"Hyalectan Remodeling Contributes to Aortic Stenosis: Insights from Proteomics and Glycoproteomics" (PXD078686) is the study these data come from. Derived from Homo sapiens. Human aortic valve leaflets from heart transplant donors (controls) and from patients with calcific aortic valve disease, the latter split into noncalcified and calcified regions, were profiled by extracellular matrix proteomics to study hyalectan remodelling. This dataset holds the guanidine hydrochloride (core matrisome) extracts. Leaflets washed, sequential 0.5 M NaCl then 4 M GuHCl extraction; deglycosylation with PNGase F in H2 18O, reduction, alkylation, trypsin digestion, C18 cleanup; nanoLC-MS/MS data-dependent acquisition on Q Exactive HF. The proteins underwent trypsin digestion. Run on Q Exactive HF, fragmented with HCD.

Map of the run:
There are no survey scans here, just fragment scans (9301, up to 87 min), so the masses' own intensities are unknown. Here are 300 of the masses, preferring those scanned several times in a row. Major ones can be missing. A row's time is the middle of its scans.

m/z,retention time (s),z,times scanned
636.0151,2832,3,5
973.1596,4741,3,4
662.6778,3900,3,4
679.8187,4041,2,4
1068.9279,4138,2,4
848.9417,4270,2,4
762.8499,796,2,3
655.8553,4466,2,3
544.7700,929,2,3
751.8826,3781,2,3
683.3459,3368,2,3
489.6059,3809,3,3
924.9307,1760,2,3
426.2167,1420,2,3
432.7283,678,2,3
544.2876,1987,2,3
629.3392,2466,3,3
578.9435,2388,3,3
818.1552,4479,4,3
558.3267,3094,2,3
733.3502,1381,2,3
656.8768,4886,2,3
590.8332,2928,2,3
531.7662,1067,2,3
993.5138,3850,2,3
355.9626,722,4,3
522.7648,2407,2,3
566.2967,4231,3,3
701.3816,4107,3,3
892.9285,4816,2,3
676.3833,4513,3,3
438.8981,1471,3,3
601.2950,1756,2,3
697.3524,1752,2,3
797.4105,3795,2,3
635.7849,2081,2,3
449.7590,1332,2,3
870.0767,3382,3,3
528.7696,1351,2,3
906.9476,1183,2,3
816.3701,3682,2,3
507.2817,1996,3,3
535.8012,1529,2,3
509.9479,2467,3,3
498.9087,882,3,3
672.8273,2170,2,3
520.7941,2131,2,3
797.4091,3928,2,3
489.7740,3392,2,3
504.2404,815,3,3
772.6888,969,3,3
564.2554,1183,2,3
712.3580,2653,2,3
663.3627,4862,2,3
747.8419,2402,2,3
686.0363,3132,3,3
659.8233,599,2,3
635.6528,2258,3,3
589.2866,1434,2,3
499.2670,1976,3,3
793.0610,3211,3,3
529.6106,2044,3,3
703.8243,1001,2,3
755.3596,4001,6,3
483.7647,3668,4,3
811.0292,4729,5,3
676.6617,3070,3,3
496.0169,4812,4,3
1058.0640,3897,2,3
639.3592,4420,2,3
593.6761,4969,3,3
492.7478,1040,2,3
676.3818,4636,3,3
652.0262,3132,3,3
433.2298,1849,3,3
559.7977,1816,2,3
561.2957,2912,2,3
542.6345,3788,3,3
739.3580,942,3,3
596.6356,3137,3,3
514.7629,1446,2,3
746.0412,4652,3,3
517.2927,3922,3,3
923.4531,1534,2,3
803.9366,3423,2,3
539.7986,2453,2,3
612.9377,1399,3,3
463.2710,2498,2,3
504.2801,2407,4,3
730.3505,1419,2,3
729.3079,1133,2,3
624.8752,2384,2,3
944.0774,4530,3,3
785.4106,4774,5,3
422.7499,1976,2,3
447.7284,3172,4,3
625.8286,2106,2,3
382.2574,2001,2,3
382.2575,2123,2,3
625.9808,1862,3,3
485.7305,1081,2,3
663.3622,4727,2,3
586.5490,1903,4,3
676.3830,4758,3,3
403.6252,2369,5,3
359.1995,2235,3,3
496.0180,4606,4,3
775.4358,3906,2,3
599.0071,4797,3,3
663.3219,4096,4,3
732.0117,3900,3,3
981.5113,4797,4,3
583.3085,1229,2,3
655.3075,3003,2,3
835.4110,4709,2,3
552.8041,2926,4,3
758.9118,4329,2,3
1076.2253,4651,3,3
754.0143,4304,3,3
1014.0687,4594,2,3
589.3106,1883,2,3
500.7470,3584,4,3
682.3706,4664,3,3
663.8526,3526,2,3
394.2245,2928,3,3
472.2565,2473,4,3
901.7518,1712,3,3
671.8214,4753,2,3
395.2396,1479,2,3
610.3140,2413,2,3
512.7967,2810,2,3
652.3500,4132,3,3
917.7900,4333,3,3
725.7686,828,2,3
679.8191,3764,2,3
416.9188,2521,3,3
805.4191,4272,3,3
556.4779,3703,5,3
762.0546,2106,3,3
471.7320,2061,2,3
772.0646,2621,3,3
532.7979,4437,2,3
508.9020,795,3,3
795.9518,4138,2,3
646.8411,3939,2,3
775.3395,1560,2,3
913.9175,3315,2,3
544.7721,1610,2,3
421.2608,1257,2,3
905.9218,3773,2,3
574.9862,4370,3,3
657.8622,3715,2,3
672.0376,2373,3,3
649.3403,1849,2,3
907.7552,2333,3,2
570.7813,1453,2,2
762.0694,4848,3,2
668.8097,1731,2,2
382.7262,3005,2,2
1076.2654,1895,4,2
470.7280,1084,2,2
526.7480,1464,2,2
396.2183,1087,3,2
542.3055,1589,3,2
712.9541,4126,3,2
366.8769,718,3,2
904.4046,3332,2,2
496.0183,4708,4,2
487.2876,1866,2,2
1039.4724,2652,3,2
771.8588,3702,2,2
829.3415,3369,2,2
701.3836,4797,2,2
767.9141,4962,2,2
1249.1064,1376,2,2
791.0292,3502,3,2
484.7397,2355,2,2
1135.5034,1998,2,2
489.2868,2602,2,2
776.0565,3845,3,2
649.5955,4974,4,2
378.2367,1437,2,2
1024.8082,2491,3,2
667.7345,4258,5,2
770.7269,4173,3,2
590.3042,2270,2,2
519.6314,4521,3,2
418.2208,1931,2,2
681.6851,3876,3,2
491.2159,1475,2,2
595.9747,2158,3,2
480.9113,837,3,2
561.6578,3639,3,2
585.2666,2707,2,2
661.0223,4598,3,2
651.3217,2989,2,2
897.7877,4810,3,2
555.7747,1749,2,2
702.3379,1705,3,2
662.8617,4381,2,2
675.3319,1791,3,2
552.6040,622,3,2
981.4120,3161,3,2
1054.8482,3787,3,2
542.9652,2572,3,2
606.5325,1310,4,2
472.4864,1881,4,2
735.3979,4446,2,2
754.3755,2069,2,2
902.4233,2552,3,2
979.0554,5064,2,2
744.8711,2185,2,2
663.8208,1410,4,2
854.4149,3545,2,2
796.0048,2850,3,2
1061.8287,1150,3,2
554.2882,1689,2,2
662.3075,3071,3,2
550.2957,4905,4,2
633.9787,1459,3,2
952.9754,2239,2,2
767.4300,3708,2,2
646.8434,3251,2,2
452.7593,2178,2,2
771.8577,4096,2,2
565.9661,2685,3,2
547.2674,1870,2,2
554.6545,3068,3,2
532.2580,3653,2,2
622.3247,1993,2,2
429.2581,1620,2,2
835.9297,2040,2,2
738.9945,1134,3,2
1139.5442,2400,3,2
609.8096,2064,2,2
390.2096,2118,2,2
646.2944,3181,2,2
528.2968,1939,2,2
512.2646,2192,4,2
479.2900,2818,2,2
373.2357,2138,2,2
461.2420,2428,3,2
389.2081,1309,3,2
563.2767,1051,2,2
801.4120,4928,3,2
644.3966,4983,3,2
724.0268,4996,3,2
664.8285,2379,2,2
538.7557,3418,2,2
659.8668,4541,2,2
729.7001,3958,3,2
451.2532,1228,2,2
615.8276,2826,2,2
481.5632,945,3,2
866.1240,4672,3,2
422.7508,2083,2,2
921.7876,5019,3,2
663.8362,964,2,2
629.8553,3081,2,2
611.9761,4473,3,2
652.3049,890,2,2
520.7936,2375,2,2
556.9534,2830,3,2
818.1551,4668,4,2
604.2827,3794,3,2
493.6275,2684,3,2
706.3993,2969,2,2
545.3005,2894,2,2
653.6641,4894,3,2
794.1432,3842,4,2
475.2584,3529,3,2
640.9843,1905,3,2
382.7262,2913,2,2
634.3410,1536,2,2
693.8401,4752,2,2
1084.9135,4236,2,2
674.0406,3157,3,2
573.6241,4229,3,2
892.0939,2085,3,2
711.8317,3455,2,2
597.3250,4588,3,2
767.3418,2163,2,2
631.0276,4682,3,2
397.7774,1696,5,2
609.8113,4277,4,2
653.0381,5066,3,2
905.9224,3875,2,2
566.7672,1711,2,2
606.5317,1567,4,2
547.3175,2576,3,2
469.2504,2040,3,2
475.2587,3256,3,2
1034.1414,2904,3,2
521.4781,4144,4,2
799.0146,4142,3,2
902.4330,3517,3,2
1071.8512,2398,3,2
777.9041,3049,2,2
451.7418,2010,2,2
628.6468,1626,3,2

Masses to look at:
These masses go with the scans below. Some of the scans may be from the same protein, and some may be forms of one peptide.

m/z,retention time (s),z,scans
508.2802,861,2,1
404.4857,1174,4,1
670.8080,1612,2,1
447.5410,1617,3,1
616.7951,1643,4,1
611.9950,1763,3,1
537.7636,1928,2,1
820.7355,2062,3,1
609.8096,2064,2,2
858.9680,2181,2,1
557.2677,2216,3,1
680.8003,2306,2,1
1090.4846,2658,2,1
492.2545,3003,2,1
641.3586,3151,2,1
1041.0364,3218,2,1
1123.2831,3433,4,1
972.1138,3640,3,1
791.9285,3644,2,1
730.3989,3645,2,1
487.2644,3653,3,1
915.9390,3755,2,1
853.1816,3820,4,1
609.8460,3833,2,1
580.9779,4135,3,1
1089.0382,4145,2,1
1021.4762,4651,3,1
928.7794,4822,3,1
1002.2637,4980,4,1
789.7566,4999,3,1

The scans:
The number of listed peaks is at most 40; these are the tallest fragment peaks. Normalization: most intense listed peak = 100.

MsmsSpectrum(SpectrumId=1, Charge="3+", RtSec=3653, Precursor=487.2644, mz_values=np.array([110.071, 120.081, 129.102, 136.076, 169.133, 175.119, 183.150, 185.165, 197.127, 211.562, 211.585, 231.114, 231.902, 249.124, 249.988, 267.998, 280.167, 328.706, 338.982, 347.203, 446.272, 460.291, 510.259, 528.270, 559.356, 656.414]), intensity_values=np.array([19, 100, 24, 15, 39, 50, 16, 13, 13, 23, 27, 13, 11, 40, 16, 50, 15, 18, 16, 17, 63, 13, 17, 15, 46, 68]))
Possible sequences:
1) EFPVTETPLVTAR | very likely
Annotation:
- 175.119: y1
- 347.203: y3
- 446.272: y4
- 559.356: y5
- 656.414: y6
- 328.706: y6^2
- 249.124: a2
- 169.133: int PV-CO
- 197.127: int PV
- 120.081: immonium F

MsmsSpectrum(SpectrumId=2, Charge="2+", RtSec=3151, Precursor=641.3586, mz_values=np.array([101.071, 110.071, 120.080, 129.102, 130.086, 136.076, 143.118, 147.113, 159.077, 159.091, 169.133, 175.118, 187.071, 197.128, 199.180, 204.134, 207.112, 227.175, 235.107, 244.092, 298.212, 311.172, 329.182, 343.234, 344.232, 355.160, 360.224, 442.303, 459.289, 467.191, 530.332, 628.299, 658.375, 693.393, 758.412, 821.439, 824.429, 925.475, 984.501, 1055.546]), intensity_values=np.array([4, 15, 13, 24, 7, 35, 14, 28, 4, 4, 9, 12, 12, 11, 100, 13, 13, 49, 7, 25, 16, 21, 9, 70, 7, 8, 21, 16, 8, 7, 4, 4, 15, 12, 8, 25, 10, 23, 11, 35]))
Possible sequences:
1) LIAYYSEVPVK | near certain
Annotation:
- 147.113: y1
- 343.234: y3
- 442.303: y4
- 658.375: y6
- 821.439: y7
- 984.501: y8
- 1055.546: y9
- 227.175: b2
- 298.212: b3
- 129.102: y1-H2O
- 130.086: y1-NH3
- 199.180: a2
- 169.133: int VP-CO
- 197.128: int VP
- 207.112: int AY-CO
- 235.107: int AY
- 136.076: immonium Y

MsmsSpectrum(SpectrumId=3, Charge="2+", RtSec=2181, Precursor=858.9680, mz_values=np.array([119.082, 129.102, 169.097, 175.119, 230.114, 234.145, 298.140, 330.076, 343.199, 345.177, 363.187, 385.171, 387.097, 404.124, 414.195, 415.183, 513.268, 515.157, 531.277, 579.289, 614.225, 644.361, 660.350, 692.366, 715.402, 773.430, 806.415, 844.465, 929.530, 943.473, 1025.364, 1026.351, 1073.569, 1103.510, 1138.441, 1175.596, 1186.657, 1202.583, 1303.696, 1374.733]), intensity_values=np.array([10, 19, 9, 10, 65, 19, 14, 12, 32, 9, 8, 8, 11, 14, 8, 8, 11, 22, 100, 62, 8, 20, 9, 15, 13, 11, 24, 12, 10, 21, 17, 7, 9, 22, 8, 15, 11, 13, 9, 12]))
Possible sequences:
1) TQLAKN[Deamidated]ETLALPAESK picked at isotope +2 | very likely
2) TQLAKNETLALPAESK picked at isotope +3 | long shot
A deamidated peptide is hard to tell from a heavier isotope of the unmodified one.
Annotation, taking the likeliest candidate:
- 234.145: y2
- 363.187: y3
- 531.277: y5
- 644.361: y6
- 715.402: y7
- 929.530: y9
- 230.114: b2
- 343.199: b3
- 129.102: y1-H2O
- 345.177: y3-H2O
- 513.268: y5-H2O
- 298.140: int PAE
- 385.171: int PAES

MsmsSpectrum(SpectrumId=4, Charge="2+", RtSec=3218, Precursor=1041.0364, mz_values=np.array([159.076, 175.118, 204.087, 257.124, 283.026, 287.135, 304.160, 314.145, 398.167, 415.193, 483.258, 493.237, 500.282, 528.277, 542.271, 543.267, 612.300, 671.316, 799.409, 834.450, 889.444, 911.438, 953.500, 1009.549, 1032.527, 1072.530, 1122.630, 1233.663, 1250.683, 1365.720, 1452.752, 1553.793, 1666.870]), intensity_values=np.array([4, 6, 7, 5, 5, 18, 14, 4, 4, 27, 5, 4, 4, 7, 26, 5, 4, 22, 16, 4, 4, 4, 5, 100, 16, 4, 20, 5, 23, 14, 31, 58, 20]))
Possible sequences:
1) TGQQLTSDQLPIKEGYFR | near certain
Annotation:
- 175.118: y1
- 542.271: y4
- 671.316: y5
- 799.409: y6
- 1009.549: y8
- 1122.630: y9
- 1250.683: y10
- 1365.720: y11
- 1452.752: y12
- 1553.793: y13
- 1666.870: y14
- 159.076: b2
- 287.135: b3
- 415.193: b4
- 528.277: b5
- 1072.530: b10
- 1233.663: y10-NH3
- 398.167: b4-NH3
- 612.300: b6-NH3
- 500.282: a5
- 1032.527: precursor-NH3^2
- 257.124: int QQ
- 314.145: int GQQ

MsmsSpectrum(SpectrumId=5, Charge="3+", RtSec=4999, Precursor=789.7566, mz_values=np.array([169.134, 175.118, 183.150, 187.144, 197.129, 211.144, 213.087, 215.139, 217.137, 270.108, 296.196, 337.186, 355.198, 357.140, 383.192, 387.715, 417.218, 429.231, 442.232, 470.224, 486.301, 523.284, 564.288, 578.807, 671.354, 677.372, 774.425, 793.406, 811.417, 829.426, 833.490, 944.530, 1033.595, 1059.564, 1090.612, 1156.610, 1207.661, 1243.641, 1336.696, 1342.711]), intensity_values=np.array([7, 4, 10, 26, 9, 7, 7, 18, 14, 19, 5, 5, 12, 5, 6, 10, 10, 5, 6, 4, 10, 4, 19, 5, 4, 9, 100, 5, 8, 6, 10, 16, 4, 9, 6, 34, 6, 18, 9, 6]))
Possible sequences:
1) TIVDLEGTPVVSPDGLPLFGQGR | near certain
Annotation:
- 175.118: y1
- 417.218: y4
- 564.288: y5
- 677.372: y6
- 774.425: y7
- 387.715: y7^2
- 944.530: y9
- 1059.564: y10
- 1156.610: y11
- 578.807: y11^2
- 1243.641: y12
- 1342.711: y13
- 215.139: b2
- 429.231: b4
- 671.354: b6
- 829.426: b8
- 197.129: b2-H2O
- 296.196: b3-H2O
- 811.417: b8-H2O
- 187.144: a2
- 183.150: int LP-CO
- 211.144: int LP
- 213.087: int PD
- 270.108: int PDG
- 355.198: int GTPV
- 357.140: int SPDG
- 383.192: int PDGL

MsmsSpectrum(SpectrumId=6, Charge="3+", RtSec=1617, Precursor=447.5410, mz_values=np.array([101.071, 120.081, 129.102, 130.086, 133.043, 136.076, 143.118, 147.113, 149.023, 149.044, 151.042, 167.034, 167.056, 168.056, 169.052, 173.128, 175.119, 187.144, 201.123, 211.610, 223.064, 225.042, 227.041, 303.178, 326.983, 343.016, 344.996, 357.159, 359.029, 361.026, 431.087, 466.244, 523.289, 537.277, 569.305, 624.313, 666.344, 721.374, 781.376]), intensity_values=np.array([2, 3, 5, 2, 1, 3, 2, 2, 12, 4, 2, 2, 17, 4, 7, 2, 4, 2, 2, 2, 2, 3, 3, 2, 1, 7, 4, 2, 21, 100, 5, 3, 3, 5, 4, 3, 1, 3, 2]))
Possible sequences:
1) ITC[Carbamidomethyl]MNPSAYQR | very likely
Annotation:
- 175.119: y1
- 303.178: y2
- 466.244: y3
- 537.277: y4
- 624.313: y5
- 721.374: y6
- 357.159: b3-H2O
- 187.144: a2
- 101.071: immonium Q
- 133.043: immonium C(cam)
- 136.076: immonium Y

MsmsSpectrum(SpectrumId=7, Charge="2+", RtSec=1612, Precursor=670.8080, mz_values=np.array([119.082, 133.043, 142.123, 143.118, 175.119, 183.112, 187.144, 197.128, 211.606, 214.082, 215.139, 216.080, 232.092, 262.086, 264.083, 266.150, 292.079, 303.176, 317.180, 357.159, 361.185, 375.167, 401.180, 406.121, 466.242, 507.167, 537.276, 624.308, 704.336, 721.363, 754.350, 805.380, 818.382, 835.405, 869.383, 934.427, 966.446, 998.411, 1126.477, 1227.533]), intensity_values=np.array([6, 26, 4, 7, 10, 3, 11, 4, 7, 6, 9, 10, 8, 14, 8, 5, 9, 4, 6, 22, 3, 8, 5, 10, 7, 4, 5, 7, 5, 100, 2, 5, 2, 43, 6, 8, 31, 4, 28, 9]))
The same neutral mass as scan 6, at another charge and at about the same time. The peaks in common include scan 6's y1, y2, y3, y4, y5 and y6.
Possible sequences:
1) ITC[Carbamidomethyl]MNPSAYQR | near certain
Annotation:
- 175.119: y1
- 303.176: y2
- 466.242: y3
- 537.276: y4
- 624.308: y5
- 721.363: y6
- 361.185: y6^2
- 835.405: y7
- 966.446: y8
- 1126.477: y9
- 1227.533: y10
- 215.139: b2
- 375.167: b3
- 704.336: y6-NH3
- 818.382: y7-NH3
- 197.128: b2-H2O
- 357.159: b3-H2O
- 187.144: a2
- 262.086: int TC[Carbamidomethyl]
- 264.083: int C[Carbamidomethyl]M-CO
- 292.079: int C[Carbamidomethyl]M
- 406.121: int C[Carbamidomethyl]MN
- 507.167: int TC[Carbamidomethyl]MN
- 133.043: immonium C(cam)

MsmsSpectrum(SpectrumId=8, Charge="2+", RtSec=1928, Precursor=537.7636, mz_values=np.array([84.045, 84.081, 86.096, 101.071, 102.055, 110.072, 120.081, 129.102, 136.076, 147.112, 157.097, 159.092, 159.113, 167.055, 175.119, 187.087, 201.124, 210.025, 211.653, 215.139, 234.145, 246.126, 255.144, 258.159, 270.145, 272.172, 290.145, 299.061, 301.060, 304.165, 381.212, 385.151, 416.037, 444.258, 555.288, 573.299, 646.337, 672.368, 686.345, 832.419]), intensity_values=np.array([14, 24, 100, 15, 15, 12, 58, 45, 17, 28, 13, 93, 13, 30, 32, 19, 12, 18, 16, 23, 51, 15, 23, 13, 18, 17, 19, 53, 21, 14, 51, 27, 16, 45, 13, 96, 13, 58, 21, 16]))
Possible sequences:
1) ESWVEATPR | near certain
Annotation:
- 175.119: y1
- 272.172: y2
- 444.258: y4
- 573.299: y5
- 672.368: y6
- 255.144: y2-NH3
- 555.288: y5-H2O
- 385.151: b3-H2O
- 102.055: a1
- 270.145: int ATP
- 84.045: immonium E-H2O
- 159.092: immonium W

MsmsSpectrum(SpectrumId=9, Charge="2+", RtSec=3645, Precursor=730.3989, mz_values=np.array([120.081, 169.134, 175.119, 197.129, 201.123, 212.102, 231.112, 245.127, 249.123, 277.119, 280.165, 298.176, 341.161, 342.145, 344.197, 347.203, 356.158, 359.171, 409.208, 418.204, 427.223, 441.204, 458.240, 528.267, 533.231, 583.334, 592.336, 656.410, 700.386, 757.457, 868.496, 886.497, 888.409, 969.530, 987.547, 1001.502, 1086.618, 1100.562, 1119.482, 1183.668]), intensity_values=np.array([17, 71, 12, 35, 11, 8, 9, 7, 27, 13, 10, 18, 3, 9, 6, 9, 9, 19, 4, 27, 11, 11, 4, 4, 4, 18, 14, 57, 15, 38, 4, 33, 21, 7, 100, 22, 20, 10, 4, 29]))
Same neutral mass as scan 1, at another charge and at about the same time. The peaks in common include that scan's y1, y3 and y6.
Possible sequences:
1) EFPVTETPLVTAR | very likely
Annotation:
- 175.119: y1
- 347.203: y3
- 656.410: y6
- 757.457: y7
- 886.497: y8
- 987.547: y9
- 1086.618: y10
- 1183.668: y11
- 592.336: y11^2
- 277.119: b2
- 868.496: y8-H2O
- 969.530: y9-H2O
- 583.334: y11-H2O^2
- 356.158: b3-H2O
- 249.123: a2
- 169.134: int PV-CO
- 197.129: int PV
- 201.123: int VT
- 245.127: int FP
- 280.165: int PVT-H2O
- 298.176: int PVT
- 344.197: int FPV
- 528.267: int PVTET
- 120.081: immonium F

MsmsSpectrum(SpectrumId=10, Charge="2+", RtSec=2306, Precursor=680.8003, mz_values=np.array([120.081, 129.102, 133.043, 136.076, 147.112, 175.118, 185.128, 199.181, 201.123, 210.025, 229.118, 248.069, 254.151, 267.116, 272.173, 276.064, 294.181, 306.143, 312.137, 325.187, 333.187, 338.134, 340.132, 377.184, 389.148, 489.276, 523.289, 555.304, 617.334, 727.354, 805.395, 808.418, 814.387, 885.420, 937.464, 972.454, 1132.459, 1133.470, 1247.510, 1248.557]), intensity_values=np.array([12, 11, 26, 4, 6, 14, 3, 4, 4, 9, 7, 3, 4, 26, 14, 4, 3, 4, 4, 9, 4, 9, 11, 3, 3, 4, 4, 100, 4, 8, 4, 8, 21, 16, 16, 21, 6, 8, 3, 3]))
Possible sequences:
1) LDC[Carbamidomethyl]SASGDPWPR | near certain
Annotation:
- 175.118: y1
- 272.173: y2
- 555.304: y4
- 727.354: y6
- 814.387: y7
- 885.420: y8
- 972.454: y9
- 1247.510: y11
- 229.118: b2
- 389.148: b3
- 201.123: a2
- 248.069: int C[Carbamidomethyl]S
- 276.064: int DC[Carbamidomethyl]
- 133.043: immonium C(cam)

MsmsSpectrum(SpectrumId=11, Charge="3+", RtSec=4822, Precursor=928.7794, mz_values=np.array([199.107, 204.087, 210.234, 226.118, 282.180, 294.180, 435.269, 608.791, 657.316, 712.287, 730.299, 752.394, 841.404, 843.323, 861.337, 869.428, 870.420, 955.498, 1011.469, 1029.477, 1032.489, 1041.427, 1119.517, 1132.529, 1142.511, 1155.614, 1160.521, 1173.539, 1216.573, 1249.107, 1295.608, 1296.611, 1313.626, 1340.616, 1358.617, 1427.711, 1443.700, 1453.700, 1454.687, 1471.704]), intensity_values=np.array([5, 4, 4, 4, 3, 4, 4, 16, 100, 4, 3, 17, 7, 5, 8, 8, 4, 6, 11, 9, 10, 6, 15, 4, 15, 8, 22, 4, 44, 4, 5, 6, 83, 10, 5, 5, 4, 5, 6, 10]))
Possible sequences:
1) VSLPC[Carbamidomethyl]HFSTMPTLPPSYN[Deamidated]TSEFLR picked at isotope +2 | very likely
2) VSLPC[Carbamidomethyl]HFSTMPTLPPSYNTSEFLR picked at isotope +3 | long shot
A deamidated peptide is hard to tell from a heavier isotope of the unmodified one.
Annotation, taking the likeliest candidate:
- 435.269: y3
- 752.394: y6
- 841.404: b7
- 1029.477: b9
- 1160.521: b10
- 1358.617: b12
- 1471.704: b13
- 282.180: b3-H2O
- 1011.469: b9-H2O
- 1142.511: b10-H2O
- 1340.616: b12-H2O
- 1453.700: b13-H2O
- 1295.608: b23-H2O^2
- 1132.529: a10
- 1443.700: a13
- 730.299: int PC[Carbamidomethyl]HFST

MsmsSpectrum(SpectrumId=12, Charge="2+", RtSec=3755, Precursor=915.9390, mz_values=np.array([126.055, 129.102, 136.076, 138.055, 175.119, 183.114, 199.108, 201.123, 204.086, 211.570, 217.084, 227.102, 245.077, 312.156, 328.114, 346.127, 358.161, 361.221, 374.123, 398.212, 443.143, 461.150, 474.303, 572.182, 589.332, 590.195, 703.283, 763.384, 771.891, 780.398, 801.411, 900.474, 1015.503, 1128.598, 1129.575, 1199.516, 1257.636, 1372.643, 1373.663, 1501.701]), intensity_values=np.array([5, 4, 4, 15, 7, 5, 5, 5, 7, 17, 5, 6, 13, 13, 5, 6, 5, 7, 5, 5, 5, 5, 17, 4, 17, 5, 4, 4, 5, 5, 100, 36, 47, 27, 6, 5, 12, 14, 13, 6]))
Possible sequences:
1) ISEEDELDVPDDISVR | very likely
Annotation:
- 175.119: y1
- 361.221: y3
- 474.303: y4
- 589.332: y5
- 801.411: y7
- 900.474: y8
- 1015.503: y9
- 1128.598: y10
- 1257.636: y11
- 1372.643: y12
- 1501.701: y13
- 201.123: b2
- 703.283: b6
- 183.114: b2-H2O
- 312.156: b3-H2O
- 217.084: int SE
- 245.077: int ED
- 328.114: int PDD
- 346.127: int SEE
- 358.161: int DEL
- 461.150: int SEED

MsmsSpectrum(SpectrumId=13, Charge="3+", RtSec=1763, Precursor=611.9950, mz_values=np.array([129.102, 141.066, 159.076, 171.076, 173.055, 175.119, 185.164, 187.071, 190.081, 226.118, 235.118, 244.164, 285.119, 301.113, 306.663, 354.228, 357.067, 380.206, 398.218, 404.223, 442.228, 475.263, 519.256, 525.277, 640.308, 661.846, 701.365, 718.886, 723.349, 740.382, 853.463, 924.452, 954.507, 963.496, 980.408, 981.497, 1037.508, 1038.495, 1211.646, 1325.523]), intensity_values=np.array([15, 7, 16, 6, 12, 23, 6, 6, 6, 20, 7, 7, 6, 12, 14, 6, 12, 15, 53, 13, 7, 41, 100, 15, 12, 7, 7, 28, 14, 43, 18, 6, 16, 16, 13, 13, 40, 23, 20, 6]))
Possible sequences:
1) FLHPQGSLTIQHATQR | near certain
Annotation:
- 175.119: y1
- 404.223: y3
- 475.263: y4
- 306.663: y5^2
- 740.382: y6
- 853.463: y7
- 954.507: y8
- 1211.646: y11
- 718.886: y13^2
- 525.277: y14^3
- 398.218: b3
- 981.497: b9
- 723.349: y6-NH3
- 661.846: y12-NH3^2
- 380.206: b3-H2O
- 963.496: b9-H2O
- 226.118: int PQ
- 235.118: int HP

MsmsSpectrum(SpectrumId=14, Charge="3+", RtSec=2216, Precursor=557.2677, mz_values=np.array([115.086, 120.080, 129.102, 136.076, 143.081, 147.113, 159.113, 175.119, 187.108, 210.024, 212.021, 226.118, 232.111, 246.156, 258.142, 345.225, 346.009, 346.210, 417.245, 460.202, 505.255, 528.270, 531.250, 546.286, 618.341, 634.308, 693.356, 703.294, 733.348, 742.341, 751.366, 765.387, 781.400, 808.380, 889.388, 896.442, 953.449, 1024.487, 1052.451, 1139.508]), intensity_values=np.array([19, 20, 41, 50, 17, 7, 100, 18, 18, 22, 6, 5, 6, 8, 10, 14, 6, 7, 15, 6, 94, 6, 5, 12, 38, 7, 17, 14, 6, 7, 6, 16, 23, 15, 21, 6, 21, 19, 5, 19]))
Possible sequences:
1) SVTDKDAGDYLC[Carbamidomethyl]VAR | near certain
Annotation:
- 175.119: y1
- 246.156: y2
- 345.225: y3
- 505.255: y4
- 618.341: y5
- 781.400: y6
- 953.449: y8
- 1024.487: y9
- 1139.508: y10
- 634.308: y11^2
- 742.341: y13^2
- 187.108: b2
- 889.388: b9
- 1052.451: b10
- 159.113: a2
- 460.202: int TDKD
- 136.076: immonium Y

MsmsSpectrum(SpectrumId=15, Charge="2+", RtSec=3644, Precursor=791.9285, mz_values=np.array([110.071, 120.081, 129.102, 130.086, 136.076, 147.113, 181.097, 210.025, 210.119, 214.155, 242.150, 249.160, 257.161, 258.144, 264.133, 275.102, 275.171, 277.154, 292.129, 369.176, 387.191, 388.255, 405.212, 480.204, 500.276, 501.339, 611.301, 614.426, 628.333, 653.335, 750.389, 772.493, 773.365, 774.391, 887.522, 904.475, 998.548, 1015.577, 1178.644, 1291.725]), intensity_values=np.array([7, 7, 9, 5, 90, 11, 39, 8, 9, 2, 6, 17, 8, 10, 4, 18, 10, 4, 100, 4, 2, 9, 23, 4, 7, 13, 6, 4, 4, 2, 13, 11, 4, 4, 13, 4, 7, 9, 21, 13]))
Possible sequences:
1) YQIYQDGTLLIQK | near certain
Annotation:
- 147.113: y1
- 275.171: y2
- 388.255: y3
- 501.339: y4
- 614.426: y5
- 772.493: y7
- 887.522: y8
- 1015.577: y9
- 1178.644: y10
- 1291.725: y11
- 292.129: b2
- 405.212: b3
- 129.102: y1-H2O
- 130.086: y1-NH3
- 257.161: y2-H2O
- 258.144: y2-NH3
- 998.548: y9-NH3
- 275.102: b2-NH3
- 264.133: a2
- 214.155: int QI-CO
- 242.150: int QI
- 249.160: int IY-CO
- 277.154: int IY
- 136.076: immonium Y

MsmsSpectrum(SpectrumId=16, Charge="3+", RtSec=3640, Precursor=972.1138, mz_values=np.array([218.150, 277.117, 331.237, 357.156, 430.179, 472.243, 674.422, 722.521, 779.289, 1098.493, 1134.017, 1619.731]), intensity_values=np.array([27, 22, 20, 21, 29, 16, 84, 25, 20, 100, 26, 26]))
Possible sequences:
1) GQFESVAPSQN[Deamidated]FSDSSESDTHPFVIAK picked at isotope +2 | long shot
2) GQ[Deamidated]FESVAPSQNFSDSSESDTHPFVIAK picked at isotope +2 | long shot
3) GQFESVAPSQ[Deamidated]NFSDSSESDTHPFVIAK picked at isotope +2 | long shot
4) GQFESVAPSQNFSDSSESDTHPFVIAK picked at isotope +3 | long shot
A deamidated peptide is hard to tell from a heavier isotope of the unmodified one.
Annotation, taking the likeliest candidate:
- 218.150: y2
- 331.237: y3
- 674.422: y6
- 1619.731: y15

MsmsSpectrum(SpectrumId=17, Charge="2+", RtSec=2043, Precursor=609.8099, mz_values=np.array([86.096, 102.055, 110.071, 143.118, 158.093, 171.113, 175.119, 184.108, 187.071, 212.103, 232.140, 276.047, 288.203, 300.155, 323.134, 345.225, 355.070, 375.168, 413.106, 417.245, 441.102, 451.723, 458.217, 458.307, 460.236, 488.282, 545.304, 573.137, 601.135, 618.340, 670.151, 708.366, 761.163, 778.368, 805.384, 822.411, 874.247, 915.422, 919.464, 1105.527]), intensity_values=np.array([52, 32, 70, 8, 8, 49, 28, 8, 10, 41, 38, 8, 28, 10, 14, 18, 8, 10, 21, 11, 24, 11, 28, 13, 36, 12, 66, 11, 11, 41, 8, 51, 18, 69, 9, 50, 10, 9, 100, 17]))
Possible sequences:
1) LGEPNYGAEIR | near certain
Annotation:
- 175.119: y1
- 288.203: y2
- 417.245: y3
- 488.282: y4
- 545.304: y5
- 708.366: y6
- 822.411: y7
- 919.464: y8
- 460.236: y8^2
- 1105.527: y10
- 171.113: b2
- 300.155: b3
- 158.093: y1-NH3
- 805.384: y7-NH3
- 451.723: y8-NH3^2
- 143.118: a2
- 184.108: int PN-CO
- 187.071: int GE
- 212.103: int PN
- 375.168: int PNY
- 86.096: immonium L/I
- 102.055: immonium E

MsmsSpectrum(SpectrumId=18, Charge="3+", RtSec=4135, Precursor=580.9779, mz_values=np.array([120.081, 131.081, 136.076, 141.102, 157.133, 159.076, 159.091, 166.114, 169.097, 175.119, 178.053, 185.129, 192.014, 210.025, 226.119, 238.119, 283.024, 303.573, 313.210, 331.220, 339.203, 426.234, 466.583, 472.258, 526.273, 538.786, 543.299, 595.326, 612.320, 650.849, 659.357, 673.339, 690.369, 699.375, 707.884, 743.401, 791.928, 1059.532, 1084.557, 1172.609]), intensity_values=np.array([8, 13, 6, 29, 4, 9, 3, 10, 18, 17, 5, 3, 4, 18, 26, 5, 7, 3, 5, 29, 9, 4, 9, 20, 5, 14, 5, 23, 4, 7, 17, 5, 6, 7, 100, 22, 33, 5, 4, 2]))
Possible sequences:
1) GTPAPQISWIFPDRR | near certain
Annotation:
- 175.119: y1
- 331.220: y2
- 166.114: y2^2
- 543.299: y4
- 690.369: y5
- 538.786: y8^2
- 595.326: y9^2
- 659.357: y10^2
- 707.884: y11^2
- 743.401: y12^2
- 791.928: y13^2
- 159.076: b2
- 313.210: y2-H2O
- 526.273: y4-NH3
- 673.339: y5-NH3
- 1059.532: y8-NH3
- 650.849: y10-NH3^2
- 699.375: y11-NH3^2
- 238.119: b3-H2O
- 131.081: a2
- 141.102: int PA-CO
- 169.097: int PA
- 226.119: int PQ
- 339.203: int PQI
- 426.234: int PQIS
- 120.081: immonium F
- 159.091: immonium W

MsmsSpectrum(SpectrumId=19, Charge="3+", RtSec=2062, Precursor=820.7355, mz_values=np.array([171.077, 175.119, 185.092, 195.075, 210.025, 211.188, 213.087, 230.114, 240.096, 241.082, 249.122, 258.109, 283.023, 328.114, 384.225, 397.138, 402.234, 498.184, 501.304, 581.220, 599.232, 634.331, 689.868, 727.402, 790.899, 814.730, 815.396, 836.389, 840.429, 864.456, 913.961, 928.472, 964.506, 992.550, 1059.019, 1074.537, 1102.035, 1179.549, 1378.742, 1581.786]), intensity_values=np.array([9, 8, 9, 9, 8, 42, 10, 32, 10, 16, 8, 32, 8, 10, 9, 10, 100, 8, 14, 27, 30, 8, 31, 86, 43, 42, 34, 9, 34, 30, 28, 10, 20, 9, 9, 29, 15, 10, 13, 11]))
Possible sequences:
1) QESSTTFVSDGSLEKHPEVPSAK | near certain
Annotation:
- 402.234: y4
- 501.304: y5
- 727.402: y7
- 864.456: y8
- 992.550: y9
- 1378.742: y13
- 689.868: y13^2
- 790.899: y15^2
- 840.429: y16^2
- 913.961: y17^2
- 964.506: y18^2
- 1102.035: y21^2
- 258.109: b2
- 384.225: y4-H2O
- 240.096: b2-H2O
- 241.082: b2-NH3
- 328.114: b3-NH3
- 230.114: a2
- 814.730: precursor-H2O^3
- 185.092: int PS
- 249.122: int TF

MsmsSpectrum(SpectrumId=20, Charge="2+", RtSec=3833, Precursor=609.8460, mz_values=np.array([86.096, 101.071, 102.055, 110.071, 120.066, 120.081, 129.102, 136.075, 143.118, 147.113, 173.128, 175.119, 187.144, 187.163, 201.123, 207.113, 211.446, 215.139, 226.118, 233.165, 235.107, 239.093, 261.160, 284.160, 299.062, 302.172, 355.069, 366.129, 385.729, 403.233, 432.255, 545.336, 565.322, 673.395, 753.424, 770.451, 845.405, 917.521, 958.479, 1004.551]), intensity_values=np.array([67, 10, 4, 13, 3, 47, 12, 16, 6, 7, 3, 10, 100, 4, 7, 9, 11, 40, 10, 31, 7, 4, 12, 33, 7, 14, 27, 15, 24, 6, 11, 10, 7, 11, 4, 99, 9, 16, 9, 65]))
Possible sequences:
1) TLSFPQLGVTR | near certain
Annotation:
- 175.119: y1
- 432.255: y4
- 545.336: y5
- 673.395: y6
- 770.451: y7
- 385.729: y7^2
- 917.521: y8
- 1004.551: y9
- 215.139: b2
- 302.172: b3
- 753.424: y7-NH3
- 284.160: b3-H2O
- 187.144: a2
- 173.128: int LS-CO
- 201.123: int LS
- 207.113: int SF-CO
- 226.118: int PQ
- 235.107: int SF
- 86.096: immonium L/I
- 101.071: immonium Q
- 120.081: immonium F

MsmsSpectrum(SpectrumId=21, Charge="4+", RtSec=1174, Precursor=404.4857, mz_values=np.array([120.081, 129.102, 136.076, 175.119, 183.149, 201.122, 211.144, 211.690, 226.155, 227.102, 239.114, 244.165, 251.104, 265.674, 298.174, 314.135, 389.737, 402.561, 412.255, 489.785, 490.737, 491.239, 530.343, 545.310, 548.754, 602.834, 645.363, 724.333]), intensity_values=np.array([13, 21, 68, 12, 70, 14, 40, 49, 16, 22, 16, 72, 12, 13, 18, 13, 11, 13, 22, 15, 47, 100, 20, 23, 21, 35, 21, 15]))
Possible sequences:
1) IPLSPEVTHTKPAPK | very likely
Annotation:
- 244.165: y2
- 412.255: y4
- 389.737: y7^2
- 489.785: y9^2
- 602.834: y11^2
- 211.144: b2
- 129.102: y1-H2O
- 226.155: y2-H2O
- 298.174: y3-NH3
- 545.310: y10-H2O^2
- 183.149: a2
- 314.135: int SPE

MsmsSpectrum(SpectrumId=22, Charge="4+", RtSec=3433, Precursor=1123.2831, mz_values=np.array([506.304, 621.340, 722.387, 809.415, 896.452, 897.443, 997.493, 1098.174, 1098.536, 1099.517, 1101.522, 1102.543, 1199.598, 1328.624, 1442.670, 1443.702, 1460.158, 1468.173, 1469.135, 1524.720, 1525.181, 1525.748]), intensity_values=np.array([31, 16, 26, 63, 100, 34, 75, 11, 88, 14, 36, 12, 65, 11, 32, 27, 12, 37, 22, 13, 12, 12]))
Possible sequences:
1) WAEEIQTSRPQTITEQDSNKNSSTAEINETTTSSTDFLAR picked at isotope +3 | toss-up
2) WAEEIQTSRPQTITEQDSNKN[Deamidated]SSTAEINETTTSSTDFLAR picked at isotope +2 | long shot
3) WAEEIQTSRPQTITEQDSN[Deamidated]KNSSTAEINETTTSSTDFLAR picked at isotope +2 | long shot
A deamidated peptide is hard to tell from a heavier isotope of the unmodified one.
Annotation, taking the likeliest candidate:
- 506.304: y4
- 621.340: y5
- 722.387: y6
- 809.415: y7
- 896.452: y8
- 997.493: y9
- 1098.536: y10
- 1199.598: y11
- 1328.624: y12
- 1442.670: y13
- 1101.522: b9
- 1099.517: b19-NH3^2

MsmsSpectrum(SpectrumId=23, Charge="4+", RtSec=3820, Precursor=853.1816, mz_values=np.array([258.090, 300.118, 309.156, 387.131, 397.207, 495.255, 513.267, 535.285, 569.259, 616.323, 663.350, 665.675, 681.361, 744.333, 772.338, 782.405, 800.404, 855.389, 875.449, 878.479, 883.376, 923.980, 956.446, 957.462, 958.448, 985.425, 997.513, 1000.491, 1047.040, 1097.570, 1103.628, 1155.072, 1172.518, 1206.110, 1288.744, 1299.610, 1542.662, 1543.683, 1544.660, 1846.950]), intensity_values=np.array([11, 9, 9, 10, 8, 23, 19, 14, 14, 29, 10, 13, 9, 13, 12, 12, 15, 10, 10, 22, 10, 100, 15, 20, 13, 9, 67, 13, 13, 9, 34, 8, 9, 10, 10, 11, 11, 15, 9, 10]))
Possible sequences:
1) SPQTVSVTAETDTVFPC[Carbamidomethyl]EATGKPKPFVTWTK | very likely
Annotation:
- 535.285: y4
- 878.479: y7
- 1103.628: y9
- 1288.744: y11
- 875.449: y15^2
- 1846.950: y16
- 923.980: y16^2
- 616.323: y16^3
- 997.513: y17^2
- 1047.040: y18^2
- 1097.570: y19^2
- 1155.072: y20^2
- 513.267: b5
- 800.404: b8
- 1000.491: b10
- 495.255: b5-H2O
- 681.361: b7-H2O
- 782.405: b8-H2O
- 1299.610: b13-H2O
- 258.090: int PC[Carbamidomethyl]
- 387.131: int PC[Carbamidomethyl]E

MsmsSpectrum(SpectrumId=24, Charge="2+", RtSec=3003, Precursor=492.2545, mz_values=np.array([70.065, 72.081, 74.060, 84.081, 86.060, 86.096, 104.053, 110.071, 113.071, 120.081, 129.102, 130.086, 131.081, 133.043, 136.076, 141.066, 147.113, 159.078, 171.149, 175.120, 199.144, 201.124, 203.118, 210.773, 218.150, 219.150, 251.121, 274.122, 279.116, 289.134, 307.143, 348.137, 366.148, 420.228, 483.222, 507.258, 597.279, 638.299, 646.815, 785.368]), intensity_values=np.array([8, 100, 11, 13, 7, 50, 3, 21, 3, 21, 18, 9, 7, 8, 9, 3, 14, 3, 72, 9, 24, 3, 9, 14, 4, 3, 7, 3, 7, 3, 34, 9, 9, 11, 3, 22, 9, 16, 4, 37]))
Possible sequences:
1) VVFMSLC[Carbamidomethyl]K | near certain
Annotation:
- 147.113: y1
- 307.143: y2
- 420.228: y3
- 507.258: y4
- 638.299: y5
- 785.368: y6
- 199.144: b2
- 129.102: y1-H2O
- 130.086: y1-NH3
- 289.134: y2-H2O
- 171.149: a2
- 201.124: int SL
- 251.121: int FM-CO
- 274.122: int LC[Carbamidomethyl]
- 279.116: int FM
- 348.137: int FMS-H2O
- 366.148: int FMS
- 72.081: immonium V
- 84.081: immonium K-NH3
- 86.096: immonium L/I
- 104.053: immonium M
- 120.081: immonium F
- 133.043: immonium C(cam)

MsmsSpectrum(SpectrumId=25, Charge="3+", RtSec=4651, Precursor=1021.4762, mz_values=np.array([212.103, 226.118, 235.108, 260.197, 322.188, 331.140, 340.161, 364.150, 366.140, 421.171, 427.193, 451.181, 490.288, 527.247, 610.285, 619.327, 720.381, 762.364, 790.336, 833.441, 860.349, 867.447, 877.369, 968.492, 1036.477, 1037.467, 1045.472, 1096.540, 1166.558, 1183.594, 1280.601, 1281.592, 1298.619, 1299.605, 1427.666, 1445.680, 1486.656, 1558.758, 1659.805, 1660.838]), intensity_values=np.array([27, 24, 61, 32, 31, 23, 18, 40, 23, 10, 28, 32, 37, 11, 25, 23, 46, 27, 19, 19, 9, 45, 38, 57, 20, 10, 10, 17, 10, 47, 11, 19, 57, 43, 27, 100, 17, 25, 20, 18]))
Possible sequences:
1) SFESPQNSPATEQTIFDSQTFTETELK | near certain
Annotation:
- 260.197: y2
- 490.288: y4
- 619.327: y5
- 720.381: y6
- 867.447: y7
- 968.492: y8
- 1096.540: y9
- 1183.594: y10
- 1298.619: y11
- 1445.680: y12
- 1558.758: y13
- 1659.805: y14
- 235.108: b2
- 364.150: b3
- 451.181: b4
- 790.336: b7
- 877.369: b8
- 1045.472: b10
- 1166.558: y10-NH3
- 1280.601: y11-H2O
- 1281.592: y11-NH3
- 1427.666: y12-H2O
- 1036.477: y18-NH3^2
- 860.349: b8-NH3
- 1486.656: b14-H2O
- 226.118: int PQ
- 340.161: int PQN
- 427.193: int SPQN
- 527.247: int PATEQ

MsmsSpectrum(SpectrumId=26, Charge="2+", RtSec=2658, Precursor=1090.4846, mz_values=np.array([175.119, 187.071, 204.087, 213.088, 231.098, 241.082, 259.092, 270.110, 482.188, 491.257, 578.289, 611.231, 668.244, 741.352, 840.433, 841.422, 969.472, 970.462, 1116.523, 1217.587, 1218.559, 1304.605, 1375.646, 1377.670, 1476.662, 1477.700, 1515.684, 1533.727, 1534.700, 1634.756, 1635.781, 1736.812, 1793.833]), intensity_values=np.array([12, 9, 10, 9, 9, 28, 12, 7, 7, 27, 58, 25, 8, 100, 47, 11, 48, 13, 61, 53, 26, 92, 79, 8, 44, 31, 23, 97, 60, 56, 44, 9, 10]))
Possible sequences:
1) EEEGTTGTASTFEVYSSTQR | near certain
Annotation:
- 175.119: y1
- 491.257: y4
- 578.289: y5
- 741.352: y6
- 840.433: y7
- 969.472: y8
- 1116.523: y9
- 1217.587: y10
- 1304.605: y11
- 1375.646: y12
- 1533.727: y14
- 1634.756: y15
- 259.092: b2
- 1515.684: y14-H2O
- 241.082: b2-H2O
- 231.098: a2
- 187.071: int EG

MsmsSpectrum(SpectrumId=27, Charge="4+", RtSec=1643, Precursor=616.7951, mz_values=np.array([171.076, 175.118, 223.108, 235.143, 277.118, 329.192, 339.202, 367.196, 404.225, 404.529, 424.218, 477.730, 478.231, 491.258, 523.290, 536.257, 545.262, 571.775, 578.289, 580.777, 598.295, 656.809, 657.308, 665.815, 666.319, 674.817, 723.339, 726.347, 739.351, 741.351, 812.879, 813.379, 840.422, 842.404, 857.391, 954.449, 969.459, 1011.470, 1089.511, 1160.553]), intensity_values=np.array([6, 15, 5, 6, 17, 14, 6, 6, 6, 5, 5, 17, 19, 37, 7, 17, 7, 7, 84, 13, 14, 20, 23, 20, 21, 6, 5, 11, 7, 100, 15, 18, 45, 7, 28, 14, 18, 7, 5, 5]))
Against scan 26, this peptide measures about 284.20 Da heavier. Shared peaks include that scan's y1, y4, y5, y6, y7 and y8.
Possible sequences:
1) RKEEEGTTGTASTFEVYSSTQR | very likely
Annotation:
- 175.118: y1
- 404.225: y3
- 491.258: y4
- 578.289: y5
- 741.351: y6
- 840.422: y7
- 969.459: y8
- 1089.511: b10
- 545.262: b10^2
- 1160.553: b11
- 580.777: b11^2
- 674.817: b13^2
- 812.879: b15^2
- 723.339: y6-H2O
- 813.379: b7-NH3
- 536.257: b10-H2O^2
- 571.775: b11-H2O^2
- 665.815: b13-H2O^2
- 666.319: b13-NH3^2
- 739.351: b14-H2O^2
- 277.118: int FE

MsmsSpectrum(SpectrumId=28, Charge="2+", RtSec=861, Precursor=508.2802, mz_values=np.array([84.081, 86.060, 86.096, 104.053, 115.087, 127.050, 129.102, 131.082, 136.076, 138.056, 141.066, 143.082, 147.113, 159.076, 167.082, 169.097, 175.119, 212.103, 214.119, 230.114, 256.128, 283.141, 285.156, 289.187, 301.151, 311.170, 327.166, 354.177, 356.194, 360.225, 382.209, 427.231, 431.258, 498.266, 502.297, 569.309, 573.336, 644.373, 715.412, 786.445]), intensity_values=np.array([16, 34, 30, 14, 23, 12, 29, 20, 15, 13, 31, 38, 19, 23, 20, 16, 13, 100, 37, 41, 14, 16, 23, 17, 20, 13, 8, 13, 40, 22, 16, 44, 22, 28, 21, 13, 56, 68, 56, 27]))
Possible sequences:
1) GTAAAAAAAAAAK | near certain
Annotation:
- 147.113: y1
- 289.187: y3
- 360.225: y4
- 431.258: y5
- 502.297: y6
- 573.336: y7
- 644.373: y8
- 715.412: y9
- 786.445: y10
- 159.076: b2
- 230.114: b3
- 301.151: b4
- 129.102: y1-H2O
- 141.066: b2-H2O
- 212.103: b3-H2O
- 283.141: b4-H2O
- 354.177: b5-H2O
- 131.082: a2
- 115.087: int AA-CO
- 143.082: int AA
- 214.119: int AAA
- 285.156: int AAAA
- 84.081: immonium K-NH3

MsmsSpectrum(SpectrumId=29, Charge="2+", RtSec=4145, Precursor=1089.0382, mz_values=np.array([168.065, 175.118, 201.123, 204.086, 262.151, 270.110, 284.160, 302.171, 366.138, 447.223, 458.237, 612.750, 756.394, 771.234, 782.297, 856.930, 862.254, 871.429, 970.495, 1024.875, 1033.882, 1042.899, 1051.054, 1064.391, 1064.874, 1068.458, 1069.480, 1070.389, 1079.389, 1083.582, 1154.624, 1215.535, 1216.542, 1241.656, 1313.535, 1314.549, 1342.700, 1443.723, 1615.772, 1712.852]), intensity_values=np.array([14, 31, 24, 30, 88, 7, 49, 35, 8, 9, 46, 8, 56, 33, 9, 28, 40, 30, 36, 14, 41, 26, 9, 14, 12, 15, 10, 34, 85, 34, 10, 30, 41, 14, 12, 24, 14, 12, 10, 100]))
Possible sequences:
1) SLTYPGDTTSALVDGLQPGER | near certain
Annotation:
- 175.118: y1
- 458.237: y4
- 756.394: y7
- 871.429: y8
- 970.495: y9
- 1083.582: y10
- 1154.624: y11
- 1241.656: y12
- 1342.700: y13
- 1443.723: y14
- 1615.772: y16
- 1712.852: y17
- 856.930: y17^2
- 201.123: b2
- 302.171: b3
- 284.160: b3-H2O
- 447.223: b4-H2O
- 270.110: int PGD

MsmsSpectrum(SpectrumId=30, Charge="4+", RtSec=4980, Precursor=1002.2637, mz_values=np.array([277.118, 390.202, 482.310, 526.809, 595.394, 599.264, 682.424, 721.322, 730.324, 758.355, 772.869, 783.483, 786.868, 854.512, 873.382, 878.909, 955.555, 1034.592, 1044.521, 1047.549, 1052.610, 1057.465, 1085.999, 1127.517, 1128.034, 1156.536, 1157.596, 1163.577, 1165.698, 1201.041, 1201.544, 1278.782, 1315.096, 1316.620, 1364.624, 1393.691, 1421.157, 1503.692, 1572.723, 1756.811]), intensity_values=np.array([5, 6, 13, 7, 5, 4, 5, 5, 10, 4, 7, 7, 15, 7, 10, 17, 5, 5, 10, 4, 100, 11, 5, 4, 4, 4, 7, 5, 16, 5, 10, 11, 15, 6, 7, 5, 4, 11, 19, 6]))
Possible sequences:
1) SQLDHMGFHFTTGIP[Oxidation]APSTETELDVLLPTATSLPIPR | likely
2) SQLDHM[Oxidation]GFHFTTGIPAPSTETELDVLLPTATSLPIPR | long shot
The fragments leave the site open.
Annotation, taking the likeliest candidate:
- 482.310: y4
- 595.394: y5
- 682.424: y6
- 854.512: y8
- 955.555: y9
- 1052.610: y10
- 526.809: y10^2
- 1165.698: y11
- 1278.782: y12
- 730.324: b13^2
- 1572.723: b14
- 786.868: b14^2
- 1756.811: b16
- 878.909: b16^2
- 1085.999: b20^2
- 1201.041: b22^2
- 1315.096: b24^2
- 1364.624: b25^2
- 1034.592: y10-H2O
- 721.322: b13-H2O^2
- 1127.517: b21-H2O^2
- 599.264: int P[Oxidation]APSTE
- 1201.544: b22^2 M+1

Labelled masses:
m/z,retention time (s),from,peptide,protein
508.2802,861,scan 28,GTAAAAAAAAAAK,RPL14
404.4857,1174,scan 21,IPLSPEVTHTKPAPK,ABI3BP
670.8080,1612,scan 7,ITC[Carbamidomethyl]MNPSAYQR,VCAN
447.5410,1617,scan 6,ITC[Carbamidomethyl]MNPSAYQR,VCAN
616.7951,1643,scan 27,RKEEEGTTGTASTFEVYSSTQR,VCAN
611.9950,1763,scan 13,FLHPQGSLTIQHATQR,MXRA5
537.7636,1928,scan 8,ESWVEATPR,VCAN
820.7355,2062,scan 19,QESSTTFVSDGSLEKHPEVPSAK,VCAN
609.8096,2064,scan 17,LGEPNYGAEIR,VCAN
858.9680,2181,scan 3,TQLAKN[Deamidated]ETLALPAESK picked at isotope +2,ABI3BP
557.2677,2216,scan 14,SVTDKDAGDYLC[Carbamidomethyl]VAR,MXRA5
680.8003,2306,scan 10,LDC[Carbamidomethyl]SASGDPWPR,MXRA5
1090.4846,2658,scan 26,EEEGTTGTASTFEVYSSTQR,VCAN
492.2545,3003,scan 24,VVFMSLC[Carbamidomethyl]K,MAMDC2
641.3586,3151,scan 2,LIAYYSEVPVK,MXRA5
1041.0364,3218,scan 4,TGQQLTSDQLPIKEGYFR,ABI3BP
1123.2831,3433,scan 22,WAEEIQTSRPQTITEQDSNKNSSTAEINETTTSSTDFLAR picked at isotope +3 (only a guess),"VCAN, if the peptide is right"
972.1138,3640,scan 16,GQFESVAPSQN[Deamidated]FSDSSESDTHPFVIAK picked at isotope +2 (only a guess),"VCAN, if the peptide is right"
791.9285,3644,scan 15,YQIYQDGTLLIQK,MXRA5
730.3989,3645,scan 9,EFPVTETPLVTAR,VCAN
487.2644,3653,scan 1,EFPVTETPLVTAR,VCAN
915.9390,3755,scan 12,ISEEDELDVPDDISVR,FNDC1
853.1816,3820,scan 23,SPQTVSVTAETDTVFPC[Carbamidomethyl]EATGKPKPFVTWTK,MXRA5
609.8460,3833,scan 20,TLSFPQLGVTR,MXRA5
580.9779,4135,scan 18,GTPAPQISWIFPDRR,MXRA5
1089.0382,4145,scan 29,SLTYPGDTTSALVDGLQPGER,FNDC1
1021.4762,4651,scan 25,SFESPQNSPATEQTIFDSQTFTETELK,VCAN
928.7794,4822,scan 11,VSLPC[Carbamidomethyl]HFSTMPTLPPSYN[Deamidated]TSEFLR picked at isotope +2,VCAN
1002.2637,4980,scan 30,SQLDHMGFHFTTGIP[Oxidation]APSTETELDVLLPTATSLPIPR (site uncertain),VCAN
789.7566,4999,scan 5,TIVDLEGTPVVSPDGLPLFGQGR,FNDC1

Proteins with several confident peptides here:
- Scans 1, 6, 7, 8, 9, 11, 17, 19, 25, 26, 27 and 30: 10 peptides of Versican core protein (VCAN, P13611). These scans cover residues 40-63, 512-524, 1617-1625, 1725-1746, 1912-1922, 2125-2151, 2453-2475, 2661-2697 and 3350-3360 of its 3396 residues. Scans 16 and 22 may belong here too.
- Scans 2, 10, 13, 14, 15, 18, 20 and 23: 8 peptides of Matrix-remodeling-associated protein 5 (MXRA5, Q9NR99). These scans cover residues 380-390, 1737-1747, 1859-1889, 1976-1990, 2166-2177, 2210-2224, 2395-2407 and 2788-2803 of its 2828 residues.
- Scans 3, 4 and 21: 3 peptides of Target of Nesh-SH3 (ABI3BP, Q7Z7G0). These scans cover residues 301-316, 514-528 and 1017-1034 of its 1068 residues.
- Scans 5, 12 and 29: 3 peptides of Fibronectin type III domain-containing protein 1 (FNDC1, Q4ZHG4). These scans cover residues 254-269, 410-430 and 1391-1413 of its 1894 residues.